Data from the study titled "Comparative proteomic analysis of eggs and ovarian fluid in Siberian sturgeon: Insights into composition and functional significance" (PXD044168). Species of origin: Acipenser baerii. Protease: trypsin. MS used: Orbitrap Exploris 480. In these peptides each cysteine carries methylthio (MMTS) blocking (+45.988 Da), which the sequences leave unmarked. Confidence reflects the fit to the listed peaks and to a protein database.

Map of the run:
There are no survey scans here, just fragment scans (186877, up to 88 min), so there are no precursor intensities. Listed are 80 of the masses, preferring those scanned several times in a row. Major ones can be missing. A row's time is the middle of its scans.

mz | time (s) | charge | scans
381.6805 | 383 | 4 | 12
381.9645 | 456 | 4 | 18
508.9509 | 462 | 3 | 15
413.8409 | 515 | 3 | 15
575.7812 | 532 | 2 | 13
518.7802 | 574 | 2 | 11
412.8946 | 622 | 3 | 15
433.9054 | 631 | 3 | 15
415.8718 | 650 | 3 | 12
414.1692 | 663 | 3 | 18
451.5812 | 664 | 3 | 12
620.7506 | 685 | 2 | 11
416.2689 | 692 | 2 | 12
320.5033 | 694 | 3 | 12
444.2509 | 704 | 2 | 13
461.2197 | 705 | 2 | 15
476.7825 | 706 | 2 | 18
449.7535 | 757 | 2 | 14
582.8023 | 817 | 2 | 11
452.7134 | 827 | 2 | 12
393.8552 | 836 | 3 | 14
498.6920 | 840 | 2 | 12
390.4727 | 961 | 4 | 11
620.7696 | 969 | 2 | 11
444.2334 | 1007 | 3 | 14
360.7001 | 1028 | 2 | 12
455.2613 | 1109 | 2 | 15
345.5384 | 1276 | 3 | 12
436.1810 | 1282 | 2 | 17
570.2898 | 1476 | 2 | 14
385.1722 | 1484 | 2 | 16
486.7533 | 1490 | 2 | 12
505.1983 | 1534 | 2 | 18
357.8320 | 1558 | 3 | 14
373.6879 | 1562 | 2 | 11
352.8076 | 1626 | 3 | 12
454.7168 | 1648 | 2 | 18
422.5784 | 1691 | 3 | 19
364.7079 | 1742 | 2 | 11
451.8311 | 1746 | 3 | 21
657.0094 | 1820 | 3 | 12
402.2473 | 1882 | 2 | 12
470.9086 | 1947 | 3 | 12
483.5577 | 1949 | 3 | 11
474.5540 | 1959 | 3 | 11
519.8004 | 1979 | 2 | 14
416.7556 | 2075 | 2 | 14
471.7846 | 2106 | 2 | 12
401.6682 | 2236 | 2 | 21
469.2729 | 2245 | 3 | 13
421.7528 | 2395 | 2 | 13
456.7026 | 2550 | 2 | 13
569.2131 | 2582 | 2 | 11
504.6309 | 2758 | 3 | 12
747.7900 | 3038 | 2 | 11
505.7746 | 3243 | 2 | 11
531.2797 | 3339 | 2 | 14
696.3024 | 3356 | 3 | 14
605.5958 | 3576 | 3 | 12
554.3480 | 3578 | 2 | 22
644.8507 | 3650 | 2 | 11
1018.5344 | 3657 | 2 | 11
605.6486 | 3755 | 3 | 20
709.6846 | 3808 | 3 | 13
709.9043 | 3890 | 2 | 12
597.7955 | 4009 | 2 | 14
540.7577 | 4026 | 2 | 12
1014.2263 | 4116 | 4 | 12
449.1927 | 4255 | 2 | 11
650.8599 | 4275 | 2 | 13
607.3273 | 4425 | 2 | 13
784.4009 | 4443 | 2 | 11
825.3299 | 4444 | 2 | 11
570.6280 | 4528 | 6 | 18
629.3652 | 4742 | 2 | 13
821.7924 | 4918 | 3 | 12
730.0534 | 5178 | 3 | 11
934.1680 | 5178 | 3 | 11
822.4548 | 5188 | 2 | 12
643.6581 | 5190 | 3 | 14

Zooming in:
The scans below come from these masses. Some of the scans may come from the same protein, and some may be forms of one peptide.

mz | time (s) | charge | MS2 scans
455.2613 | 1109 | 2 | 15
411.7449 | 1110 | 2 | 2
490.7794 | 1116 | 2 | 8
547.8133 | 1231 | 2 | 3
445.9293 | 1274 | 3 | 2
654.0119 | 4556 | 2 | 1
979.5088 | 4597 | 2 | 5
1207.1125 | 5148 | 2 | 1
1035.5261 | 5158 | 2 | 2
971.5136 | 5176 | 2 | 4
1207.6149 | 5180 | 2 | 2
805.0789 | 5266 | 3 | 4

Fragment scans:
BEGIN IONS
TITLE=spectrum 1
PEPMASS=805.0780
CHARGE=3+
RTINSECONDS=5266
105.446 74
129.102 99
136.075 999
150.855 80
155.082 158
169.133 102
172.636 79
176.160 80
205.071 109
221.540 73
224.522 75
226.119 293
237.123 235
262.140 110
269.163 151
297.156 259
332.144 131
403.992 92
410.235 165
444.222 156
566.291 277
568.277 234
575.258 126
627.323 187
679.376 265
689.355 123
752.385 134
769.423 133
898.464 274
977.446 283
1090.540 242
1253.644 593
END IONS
Fragment ions:
566.291	y5
679.376	y6 +L
1253.644	y12
627.323	y12++
769.423	b7
898.464	b8 +E
129.102	y1-H2O
568.277	b5-NH3
752.385	b7-NH3
155.082	internal PG
226.119	internal PGA
297.156	internal PGAA
444.222	internal PGAAF
136.075	immonium Y
Possible identities: {"QTQNILAEYVPGAAFMLGFSQK": "60%"}
From: Vitellogenin (E1AW13, Acipenser baerii), if the peptide is right

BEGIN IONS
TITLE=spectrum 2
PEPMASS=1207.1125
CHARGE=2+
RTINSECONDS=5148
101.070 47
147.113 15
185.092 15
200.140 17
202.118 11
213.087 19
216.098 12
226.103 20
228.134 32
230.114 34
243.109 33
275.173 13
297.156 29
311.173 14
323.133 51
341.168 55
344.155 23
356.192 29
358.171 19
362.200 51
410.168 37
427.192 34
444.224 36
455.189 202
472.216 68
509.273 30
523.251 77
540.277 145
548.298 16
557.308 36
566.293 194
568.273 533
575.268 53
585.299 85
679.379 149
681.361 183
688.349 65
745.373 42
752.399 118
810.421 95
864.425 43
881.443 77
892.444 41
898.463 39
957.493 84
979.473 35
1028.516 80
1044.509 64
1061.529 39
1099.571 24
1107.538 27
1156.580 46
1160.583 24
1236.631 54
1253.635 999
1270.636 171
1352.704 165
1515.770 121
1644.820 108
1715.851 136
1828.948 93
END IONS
Fragment ions:
147.113	y1 +K
275.173	y2 +Q
362.200	y3 +S
509.273	y4 +F
566.293	y5 +G
679.379	y6 +L
810.421	y7 +M
957.493	y8 +F
1028.516	y9 +A
1099.571	y10 +A
1156.580	y11 +G
1253.635	y12 +P
1352.704	y13 +V
1515.770	y14 +Y
1644.820	y15 +E
1715.851	y16 +A
1828.948	y17 +L
230.114	b2 +QT
358.171	b3 +Q
472.216	b4 +N
585.299	b5 +I
898.463	b8 +LAE
1061.529	b9 +Y
1160.583	b10 +V
213.087	b2-NH3
455.189	b4-NH3
568.273	b5-NH3
681.361	b6-NH3
752.399	b7-NH3
881.443	b8-NH3
1044.509	b9-NH3
101.070	a1
202.118	a2
444.224	a4
557.308	a5
200.140	internal NI-CO
216.098	internal SQ
228.134	internal NI
243.109	internal QN
297.156	internal PGAA
344.155	internal TQN
356.192	internal QNI
575.268	internal PGAAFM
Possible identities: {"QTQNILAEYVPGAAFMLGFSQK": "99%"}
From: Vitellogenin (E1AW13, Acipenser baerii)

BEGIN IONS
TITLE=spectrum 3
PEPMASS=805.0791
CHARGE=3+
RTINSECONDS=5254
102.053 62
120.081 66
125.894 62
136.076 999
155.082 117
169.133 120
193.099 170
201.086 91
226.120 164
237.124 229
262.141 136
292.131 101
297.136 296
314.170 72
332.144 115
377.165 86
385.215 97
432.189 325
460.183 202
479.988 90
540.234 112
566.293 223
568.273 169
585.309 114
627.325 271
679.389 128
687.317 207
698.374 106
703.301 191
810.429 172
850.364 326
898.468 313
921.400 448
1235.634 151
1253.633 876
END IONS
The same neutral mass as scan 2, at another charge, but 2 min later. Shared peaks include scan 2's b5, b8, y5, y6, y7 and y12.
Fragment ions:
566.293	y5
679.389	y6 +L
810.429	y7 +M
1253.633	y12
627.325	y12++
585.309	b5
698.374	b6 +L
898.468	b8 +AE
1235.634	y12-H2O
568.273	b5-NH3
155.082	internal PG
201.086	internal AE
226.120	internal PGA
292.131	internal GFS
314.170	internal LAE
120.081	immonium F
136.076	immonium Y
Possible identities: {"QTQNILAEYVPGAAFMLGFSQK": "90%"}
From: Vitellogenin (E1AW13, Acipenser baerii)

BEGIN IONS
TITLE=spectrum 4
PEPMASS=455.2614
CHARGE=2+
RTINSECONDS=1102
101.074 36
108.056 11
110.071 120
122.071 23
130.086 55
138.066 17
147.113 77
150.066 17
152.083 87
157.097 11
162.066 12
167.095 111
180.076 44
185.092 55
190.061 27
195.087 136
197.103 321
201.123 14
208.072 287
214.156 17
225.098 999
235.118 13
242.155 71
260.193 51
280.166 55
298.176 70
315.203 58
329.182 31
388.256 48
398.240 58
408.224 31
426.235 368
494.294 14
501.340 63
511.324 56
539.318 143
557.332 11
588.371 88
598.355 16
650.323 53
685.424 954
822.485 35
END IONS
Fragment ions:
147.113	y1 +K
260.193	y2 +I
388.256	y3 +Q
501.340	y4 +L
588.371	y5 +S
685.424	y6 +P
822.485	y7 +H
225.098	b2 +SH
650.323	b6
130.086	y1-NH3
197.103	a2
157.097	internal PS-CO
185.092	internal PS
201.123	internal SL
235.118	internal HP
280.166	internal PSL-H2O
298.176	internal PSL
329.182	internal SLQ
426.235	internal PSLQ
539.318	internal PSLQI
110.071	immonium H
Possible identities: {"SHPSLQIK": "99%"}
From: Vitellogenin (E1AW13, Acipenser baerii)

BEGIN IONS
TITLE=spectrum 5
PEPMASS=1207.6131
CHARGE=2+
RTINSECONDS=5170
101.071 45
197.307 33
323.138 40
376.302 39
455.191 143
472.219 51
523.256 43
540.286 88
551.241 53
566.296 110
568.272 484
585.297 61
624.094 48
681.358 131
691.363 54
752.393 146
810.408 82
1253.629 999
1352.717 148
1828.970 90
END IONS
Fragment ions:
566.296	y5
810.408	y7 +ML
1253.629	y12
1352.717	y13 +V
472.219	b4
585.297	b5 +I
455.191	b4-NH3
568.272	b5-NH3
681.358	b6-NH3
752.393	b7-NH3
101.071	a1
Possible identities: {"QTQNILAEYVPGAAFMLGFSQK as its M+1 isotope": "90%"}
From: Vitellogenin (E1AW13, Acipenser baerii)

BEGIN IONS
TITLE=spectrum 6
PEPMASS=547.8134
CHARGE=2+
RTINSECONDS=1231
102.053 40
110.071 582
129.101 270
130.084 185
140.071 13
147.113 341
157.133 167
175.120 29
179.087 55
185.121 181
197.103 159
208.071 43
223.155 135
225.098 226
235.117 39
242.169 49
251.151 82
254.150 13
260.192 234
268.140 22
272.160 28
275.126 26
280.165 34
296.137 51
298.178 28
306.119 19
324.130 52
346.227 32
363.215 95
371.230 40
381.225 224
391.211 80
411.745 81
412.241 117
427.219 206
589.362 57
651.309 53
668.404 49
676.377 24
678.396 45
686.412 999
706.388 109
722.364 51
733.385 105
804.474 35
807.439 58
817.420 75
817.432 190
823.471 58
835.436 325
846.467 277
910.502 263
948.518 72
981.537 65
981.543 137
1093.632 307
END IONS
Compared with scan 4, the neutral mass is about 185.10 Da heavier. Recurring here: that scan's y1 and y2. Shifted by that mass: scan 4's b6 to 835.436 (b8 here).
Fragment ions:
147.113	y1 +K
260.192	y2 +I
589.362	y5 +SLQ[Deamidated]
686.412	y6 +P
823.471	y7 +H
412.241	y7++
910.502	y8 +S
981.537	y9 +A
272.160	b3 +LAS
706.388	b7
835.436	b8 +Q[Deamidated]
948.518	b9 +I
130.084	y1-NH3
371.230	y3-H2O
668.404	y6-H2O
254.150	b3-H2O
391.211	b4-H2O
817.420	b8-H2O
157.133	a2
678.396	a7
807.439	a8
197.103	internal SH-CO
225.098	internal SH
280.165	internal PSL-H2O
296.137	internal ASH
298.178	internal PSL
427.219	internal PSLQ[Deamidated]
110.071	immonium H
Possible identities: {"LASHPSLQ[Deamidated]IK": "99%"}
From: Vitellogenin (E1AW13, Acipenser baerii)

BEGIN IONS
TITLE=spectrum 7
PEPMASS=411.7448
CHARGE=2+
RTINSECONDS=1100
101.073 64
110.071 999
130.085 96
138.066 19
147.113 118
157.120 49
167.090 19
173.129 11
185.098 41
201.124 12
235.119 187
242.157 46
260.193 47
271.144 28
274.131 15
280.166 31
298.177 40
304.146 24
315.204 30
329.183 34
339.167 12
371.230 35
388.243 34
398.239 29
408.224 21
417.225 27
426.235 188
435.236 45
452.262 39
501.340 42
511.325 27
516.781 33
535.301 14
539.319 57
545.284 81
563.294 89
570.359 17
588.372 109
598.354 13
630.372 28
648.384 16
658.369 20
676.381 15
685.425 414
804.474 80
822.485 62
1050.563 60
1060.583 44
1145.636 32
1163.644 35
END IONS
Compared with scan 4, the neutral mass is about 87.03 Da lighter. The peaks in common include scan 4's y1, y4, y5 and y6. Shifted by that mass: that scan's b6 to 563.294 (b5 here).
Fragment ions:
147.113	y1 +K
501.340	y4 +LQI
588.372	y5 +S
685.425	y6 +P
235.119	b2 +HP
435.236	b4 +SL
563.294	b5 +Q
676.381	b6 +I
130.085	y1-NH3
371.230	y3-NH3
570.359	y5-H2O
417.225	b4-H2O
545.284	b5-H2O
658.369	b6-H2O
535.301	a5
648.384	a6
822.485	precursor
173.129	internal SL-CO
201.124	internal SL
280.166	internal PSL-H2O
298.177	internal PSL
329.183	internal SLQ
426.235	internal PSLQ
539.319	internal PSLQI
110.071	immonium H
Possible identities: {"HPSLQIK": "99%"}
From: Vitellogenin (E1AW13, Acipenser baerii)

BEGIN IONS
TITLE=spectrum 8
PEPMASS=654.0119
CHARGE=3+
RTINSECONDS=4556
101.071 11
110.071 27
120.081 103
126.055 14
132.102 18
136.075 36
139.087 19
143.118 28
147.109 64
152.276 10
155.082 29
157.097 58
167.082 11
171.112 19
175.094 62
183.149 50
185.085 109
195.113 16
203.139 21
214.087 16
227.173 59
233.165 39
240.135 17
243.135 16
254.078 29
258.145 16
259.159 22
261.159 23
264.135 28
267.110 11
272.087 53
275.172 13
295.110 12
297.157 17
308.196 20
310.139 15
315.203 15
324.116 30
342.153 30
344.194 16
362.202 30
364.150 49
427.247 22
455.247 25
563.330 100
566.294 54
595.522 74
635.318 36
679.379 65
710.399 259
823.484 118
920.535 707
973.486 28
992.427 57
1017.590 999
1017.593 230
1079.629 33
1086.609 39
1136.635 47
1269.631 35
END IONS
Fragment ions:
275.172	y2 +QK
362.202	y3 +S
566.294	y5 +GF
679.379	y6 +L
973.486	y8 +FM[Oxidation]
1269.631	y12
635.318	y12++
227.173	b2 +IL
258.145	y2-NH3
344.194	y3-H2O
101.071	immonium Q
120.081	immonium F
136.075	immonium Y
Possible identities: {"ILAEYVPGAAFM[Oxidation]LGFSQK as its M+2 isotope": "90%"}
From: Vitellogenin (E1AW13, Acipenser baerii)

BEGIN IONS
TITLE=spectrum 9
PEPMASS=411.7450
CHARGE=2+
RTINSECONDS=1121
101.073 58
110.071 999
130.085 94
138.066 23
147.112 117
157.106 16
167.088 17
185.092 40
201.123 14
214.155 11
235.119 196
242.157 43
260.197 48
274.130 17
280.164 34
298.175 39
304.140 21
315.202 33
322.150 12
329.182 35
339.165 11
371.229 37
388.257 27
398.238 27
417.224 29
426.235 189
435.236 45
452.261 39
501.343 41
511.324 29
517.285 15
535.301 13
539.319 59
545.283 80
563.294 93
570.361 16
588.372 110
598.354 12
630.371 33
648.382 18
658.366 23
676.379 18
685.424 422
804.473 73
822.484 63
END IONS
Same precursor as scan 7 and at about the same time. The peaks in common include scan 7's b2, b4, b5, b6, y1, y4, y5 and y6.
Fragment ions:
147.112	y1 +K
260.197	y2 +I
388.257	y3 +Q
501.343	y4 +L
588.372	y5 +S
685.424	y6 +P
235.119	b2 +HP
322.150	b3 +S
435.236	b4 +L
563.294	b5 +Q
676.379	b6 +I
130.085	y1-NH3
371.229	y3-NH3
570.361	y5-H2O
304.140	b3-H2O
417.224	b4-H2O
545.283	b5-H2O
658.366	b6-H2O
535.301	a5
648.382	a6
822.484	precursor
185.092	internal PS
201.123	internal SL
280.164	internal PSL-H2O
298.175	internal PSL
329.182	internal SLQ
426.235	internal PSLQ
539.319	internal PSLQI
110.071	immonium H
Possible identities: {"HPSLQIK": "99%"}
From: Vitellogenin (E1AW13, Acipenser baerii)

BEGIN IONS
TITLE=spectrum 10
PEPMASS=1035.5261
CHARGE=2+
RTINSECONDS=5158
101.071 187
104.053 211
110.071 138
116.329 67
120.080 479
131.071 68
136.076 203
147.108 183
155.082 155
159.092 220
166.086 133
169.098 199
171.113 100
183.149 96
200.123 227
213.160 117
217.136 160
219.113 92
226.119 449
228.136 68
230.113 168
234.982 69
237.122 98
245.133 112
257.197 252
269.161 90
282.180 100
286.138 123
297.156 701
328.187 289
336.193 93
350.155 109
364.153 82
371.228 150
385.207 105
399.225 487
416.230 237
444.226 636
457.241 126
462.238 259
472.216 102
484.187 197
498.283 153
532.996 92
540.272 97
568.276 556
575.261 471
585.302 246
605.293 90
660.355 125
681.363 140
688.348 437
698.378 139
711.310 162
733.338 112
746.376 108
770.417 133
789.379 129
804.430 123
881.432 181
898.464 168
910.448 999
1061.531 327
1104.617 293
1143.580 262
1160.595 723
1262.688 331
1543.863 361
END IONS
Against scan 2, this peptide measures about 343.17 Da lighter. Recurring here: that scan's b2, b4, b5, b8, b9 and b10. Shifted by that mass: scan 2's y12 to 910.448 (y9 here).
Fragment ions:
166.086	y1 +F
336.193	y3 +LG
910.448	y9
230.113	b2 +QT
472.216	b4 +QN
585.302	b5 +I
698.378	b6 +L
898.464	b8 +AE
1061.531	b9 +Y
1160.595	b10 +V
568.276	b5-NH3
681.363	b6-NH3
881.432	b8-NH3
1143.580	b10-NH3
101.071	a1
226.119	internal PGA
297.156	internal PGAA
350.155	internal AFM
364.153	internal AEY
444.226	internal PGAAF
457.241	internal TQNI
575.261	internal PGAAFM
104.053	immonium M
120.080	immonium F
136.076	immonium Y
Possible identities: {"QTQNILAEYVPGAAFMLGF": "99%"}
From: Vitellogenin (E1AW13, Acipenser baerii)

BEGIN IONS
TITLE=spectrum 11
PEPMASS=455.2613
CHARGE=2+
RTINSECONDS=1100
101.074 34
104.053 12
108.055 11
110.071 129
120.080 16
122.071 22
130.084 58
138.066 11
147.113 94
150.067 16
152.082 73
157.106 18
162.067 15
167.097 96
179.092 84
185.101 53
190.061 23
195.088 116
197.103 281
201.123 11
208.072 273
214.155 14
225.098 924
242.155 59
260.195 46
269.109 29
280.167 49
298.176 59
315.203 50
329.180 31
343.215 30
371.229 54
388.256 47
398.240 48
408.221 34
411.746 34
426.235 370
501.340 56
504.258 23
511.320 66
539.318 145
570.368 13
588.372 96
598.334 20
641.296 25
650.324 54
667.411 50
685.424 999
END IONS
Same precursor as scan 4 and at about the same time. Shared peaks include scan 4's b2, b6, y1, y2, y3, y4, y5 and y6.
Fragment ions:
147.113	y1 +K
260.195	y2 +I
388.256	y3 +Q
501.340	y4 +L
588.372	y5 +S
685.424	y6 +P
343.215	y6++
411.746	y7++ +H
225.098	b2 +SH
650.324	b6
130.084	y1-NH3
371.229	y3-NH3
667.411	y6-H2O
504.258	b5-H2O
197.103	a2
201.123	internal SL
280.167	internal PSL-H2O
298.176	internal PSL
329.180	internal SLQ
426.235	internal PSLQ
539.318	internal PSLQI
110.071	immonium H
Possible identities: {"SHPSLQIK": "99%"}
From: Vitellogenin (E1AW13, Acipenser baerii)

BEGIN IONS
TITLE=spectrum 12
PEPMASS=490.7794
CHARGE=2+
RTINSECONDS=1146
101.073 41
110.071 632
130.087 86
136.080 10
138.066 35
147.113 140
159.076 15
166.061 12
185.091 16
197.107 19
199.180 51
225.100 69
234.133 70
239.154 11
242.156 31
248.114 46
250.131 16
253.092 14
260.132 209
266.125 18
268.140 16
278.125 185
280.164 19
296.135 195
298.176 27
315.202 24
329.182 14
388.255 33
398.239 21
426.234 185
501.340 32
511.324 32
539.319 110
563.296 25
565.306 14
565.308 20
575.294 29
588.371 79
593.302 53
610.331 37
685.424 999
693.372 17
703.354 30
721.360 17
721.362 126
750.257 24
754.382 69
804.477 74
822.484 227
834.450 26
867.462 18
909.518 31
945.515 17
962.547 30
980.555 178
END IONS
Against scan 4, this peptide measures about 71.04 Da heavier. Shared peaks include that scan's y1, y3, y4, y5, y6 and y7. Moved by the same mass: scan 4's b2 to 296.135 (b3 here), b6 to 721.362 (b7 here).
Fragment ions:
147.113	y1 +K
388.255	y3 +QI
501.340	y4 +L
588.371	y5 +S
685.424	y6 +P
822.484	y7 +H
909.518	y8 +S
159.076	b2 +AS
296.135	b3 +H
593.302	b6 +PSL
721.362	b7 +Q
834.450	b8 +I
130.087	y1-NH3
804.477	y7-H2O
278.125	b3-H2O
575.294	b6-H2O
703.354	b7-H2O
268.140	a3
565.308	a6
693.372	a7
980.555	precursor
185.091	internal PS
225.100	internal SH
280.164	internal PSL-H2O
298.176	internal PSL
329.182	internal SLQ
426.234	internal PSLQ
539.319	internal PSLQI
110.071	immonium H
Possible identities: {"ASHPSLQIK": "99%"}
From: Vitellogenin (E1AW13, Acipenser baerii)

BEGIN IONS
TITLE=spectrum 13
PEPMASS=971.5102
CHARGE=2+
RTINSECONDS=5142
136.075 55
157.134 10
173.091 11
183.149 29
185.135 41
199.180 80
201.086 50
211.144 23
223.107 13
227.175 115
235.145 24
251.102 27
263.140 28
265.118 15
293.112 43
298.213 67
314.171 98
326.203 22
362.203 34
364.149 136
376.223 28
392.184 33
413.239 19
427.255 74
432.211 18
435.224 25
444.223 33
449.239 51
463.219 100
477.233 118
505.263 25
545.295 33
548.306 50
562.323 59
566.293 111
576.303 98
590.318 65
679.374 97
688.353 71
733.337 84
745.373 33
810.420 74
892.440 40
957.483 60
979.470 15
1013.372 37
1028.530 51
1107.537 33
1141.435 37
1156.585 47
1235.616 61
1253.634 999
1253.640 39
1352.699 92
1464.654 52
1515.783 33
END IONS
Relative to scan 2, this peptide measures about 471.20 Da lighter. Recurring here: that scan's y6, y7, y8, y9, y11, y12, y13 and y14. Moved by the same mass: that scan's b8 to 427.255 (b4 here), b9 to 590.318 (b5 here).
Fragment ions:
362.203	y3 +SQK
566.293	y5 +GF
679.374	y6 +L
810.420	y7 +M
957.483	y8 +F
1028.530	y9 +A
1156.585	y11 +GA
1253.634	y12 +P
1352.699	y13 +V
1515.783	y14 +Y
227.175	b2 +IL
298.213	b3 +A
427.255	b4 +E
590.318	b5 +Y
1235.616	y12-H2O
199.180	a2
562.323	a5
173.091	internal AE-CO
201.086	internal AE
235.145	internal YV-CO
263.140	internal YV
265.118	internal EY-CO
293.112	internal EY
314.171	internal LAE
364.149	internal AEY
392.184	internal EYV
444.223	internal PGAAF
463.219	internal AEYV
477.233	internal LAEY
136.075	immonium Y
Possible identities: {"ILAEYVPGAAFMLGFSQK": "99%"}
From: Vitellogenin (E1AW13, Acipenser baerii)

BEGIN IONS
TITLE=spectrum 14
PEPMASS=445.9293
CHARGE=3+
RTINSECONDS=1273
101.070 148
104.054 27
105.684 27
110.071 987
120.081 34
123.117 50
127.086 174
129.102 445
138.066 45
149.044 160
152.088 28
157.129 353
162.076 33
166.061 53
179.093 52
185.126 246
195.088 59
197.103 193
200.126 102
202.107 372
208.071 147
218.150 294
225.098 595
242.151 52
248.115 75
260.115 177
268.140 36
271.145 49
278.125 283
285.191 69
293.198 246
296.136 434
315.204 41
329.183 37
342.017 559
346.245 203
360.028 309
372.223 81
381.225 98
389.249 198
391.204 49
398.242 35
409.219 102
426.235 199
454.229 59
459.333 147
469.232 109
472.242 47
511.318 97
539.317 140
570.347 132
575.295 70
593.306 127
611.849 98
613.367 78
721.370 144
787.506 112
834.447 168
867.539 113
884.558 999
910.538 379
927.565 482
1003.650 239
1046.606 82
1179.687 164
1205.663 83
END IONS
Fragment ions:
218.150	y2 +AK
389.249	y3 +K[Carbamyl]
927.565	y8
611.849	y11++ +ASH
185.126	b2 +LA
409.219	b4 +SH
593.306	b6 +PS
834.447	b8 +LQ
129.102	y1-H2O
372.223	y3-NH3
613.367	y5-NH3
910.538	y8-NH3
1046.606	y9-H2O
1205.663	y11-NH3
391.204	b4-H2O
575.295	b6-H2O
381.225	a4
278.125	internal ASH-H2O
296.136	internal ASH
329.183	internal SLQ
426.235	internal PSLQ
539.317	internal PSLQI
101.070	immonium Q
110.071	immonium H
Possible identities: {"LASHPSLQIK[Carbamyl]AK": "90%"}
From: Vitellogenin (E1AW13, Acipenser baerii)

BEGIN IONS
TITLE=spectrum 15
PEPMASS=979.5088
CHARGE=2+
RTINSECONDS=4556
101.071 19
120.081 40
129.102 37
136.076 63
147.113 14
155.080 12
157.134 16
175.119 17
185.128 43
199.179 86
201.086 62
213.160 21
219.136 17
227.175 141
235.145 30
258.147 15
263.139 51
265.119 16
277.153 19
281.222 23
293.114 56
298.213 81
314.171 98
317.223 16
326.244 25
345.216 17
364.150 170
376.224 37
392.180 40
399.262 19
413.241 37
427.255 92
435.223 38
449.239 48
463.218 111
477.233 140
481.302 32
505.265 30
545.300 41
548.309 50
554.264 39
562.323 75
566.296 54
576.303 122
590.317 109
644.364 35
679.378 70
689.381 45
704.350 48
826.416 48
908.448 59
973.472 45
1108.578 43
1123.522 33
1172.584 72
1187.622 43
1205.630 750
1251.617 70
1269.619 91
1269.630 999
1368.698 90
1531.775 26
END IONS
Relative to scan 13, the neutral mass is about 16.00 Da heavier. The peaks in common include scan 13's b2, b3, b4, b5, y5 and y6. Moved by the same mass: scan 13's y7 to 826.416, y8 to 973.472, y11 to 1172.584, y12 to 1269.630, y13 to 1368.698.
Fragment ions:
147.113	y1 +K
566.296	y5
679.378	y6 +L
826.416	y7 +M[Oxidation]
973.472	y8 +F
1172.584	y11 +GAA
1269.630	y12 +P
1368.698	y13 +V
1531.775	y14 +Y
227.175	b2 +IL
298.213	b3 +A
427.255	b4 +E
590.317	b5 +Y
689.381	b6 +V
129.102	y1-H2O
258.147	y2-NH3
1108.578	y11-CH4SO
1205.630	y12-CH4SO
1251.617	y12-H2O
199.179	a2
399.262	a4
562.323	a5
155.080	internal PG
157.134	internal LA-CO
185.128	internal LA
201.086	internal AE
235.145	internal YV-CO
263.139	internal YV
265.119	internal EY-CO
293.114	internal EY
314.171	internal LAE
364.150	internal AEY
392.180	internal EYV
463.218	internal AEYV
477.233	internal LAEY
101.071	immonium Q
120.081	immonium F
136.076	immonium Y
Possible identities: {"ILAEYVPGAAFM[Oxidation]LGFSQK": "99%"}
From: Vitellogenin (E1AW13, Acipenser baerii)

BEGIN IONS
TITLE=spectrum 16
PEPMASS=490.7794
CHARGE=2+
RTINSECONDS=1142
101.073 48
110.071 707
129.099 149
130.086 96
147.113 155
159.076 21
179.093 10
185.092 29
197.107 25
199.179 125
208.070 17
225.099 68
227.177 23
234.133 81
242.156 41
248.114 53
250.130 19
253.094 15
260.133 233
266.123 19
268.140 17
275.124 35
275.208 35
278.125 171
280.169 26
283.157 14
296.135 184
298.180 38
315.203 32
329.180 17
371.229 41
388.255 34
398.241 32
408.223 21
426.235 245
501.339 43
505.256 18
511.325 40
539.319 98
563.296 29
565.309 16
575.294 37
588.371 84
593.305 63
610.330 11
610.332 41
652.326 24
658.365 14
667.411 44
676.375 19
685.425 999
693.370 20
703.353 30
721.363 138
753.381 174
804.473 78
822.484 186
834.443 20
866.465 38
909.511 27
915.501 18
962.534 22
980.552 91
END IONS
Same precursor as scan 12 and at about the same time. Recurring here: that scan's b8, y1, y3, y4, y5, y6, y7 and y8.
Fragment ions:
147.113	y1 +K
388.255	y3 +QI
501.339	y4 +L
588.371	y5 +S
685.425	y6 +P
822.484	y7 +H
909.511	y8 +S
159.076	b2 +AS
296.135	b3 +H
593.305	b6 +PSL
721.363	b7 +Q
834.443	b8 +I
130.086	y1-NH3
371.229	y3-NH3
667.411	y6-H2O
804.473	y7-H2O
278.125	b3-H2O
575.294	b6-H2O
703.353	b7-H2O
268.140	a3
565.309	a6
693.370	a7
980.552	precursor
185.092	internal PS
225.099	internal SH
329.180	internal SLQ
426.235	internal PSLQ
539.319	internal PSLQI
110.071	immonium H
Possible identities: {"ASHPSLQIK": "99%"}
From: Vitellogenin (E1AW13, Acipenser baerii)

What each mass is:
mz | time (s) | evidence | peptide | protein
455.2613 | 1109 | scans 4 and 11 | SHPSLQIK | Vitellogenin (E1AW13)
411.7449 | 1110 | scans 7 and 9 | HPSLQIK | Vitellogenin (E1AW13)
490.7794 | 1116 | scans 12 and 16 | ASHPSLQIK | Vitellogenin (E1AW13)
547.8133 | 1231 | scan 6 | LASHPSLQ[Deamidated]IK | Vitellogenin (E1AW13)
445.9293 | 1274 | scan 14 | LASHPSLQIK[Carbamyl]AK | Vitellogenin (E1AW13)
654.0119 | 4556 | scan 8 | ILAEYVPGAAFM[Oxidation]LGFSQK as its M+2 isotope | Vitellogenin (E1AW13)
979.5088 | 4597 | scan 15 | ILAEYVPGAAFM[Oxidation]LGFSQK | Vitellogenin (E1AW13)
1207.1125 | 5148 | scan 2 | QTQNILAEYVPGAAFMLGFSQK | Vitellogenin (E1AW13)
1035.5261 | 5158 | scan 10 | QTQNILAEYVPGAAFMLGF | Vitellogenin (E1AW13)
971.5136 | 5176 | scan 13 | ILAEYVPGAAFMLGFSQK | Vitellogenin (E1AW13)
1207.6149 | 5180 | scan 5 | QTQNILAEYVPGAAFMLGFSQK as its M+1 isotope | Vitellogenin (E1AW13)
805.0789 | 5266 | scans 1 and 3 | QTQNILAEYVPGAAFMLGFSQK | Vitellogenin (E1AW13)

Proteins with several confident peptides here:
- Scans 2, 3, 4, 5, 6, 7, 8, 9, 10, 11, 12, 13, 14, 15 and 16: 8 peptides of Vitellogenin (E1AW13, Acipenser baerii). These scans cover residues 1366-1377 and 1387-1408 of its 1669 residues. Scan 1 may belong here too.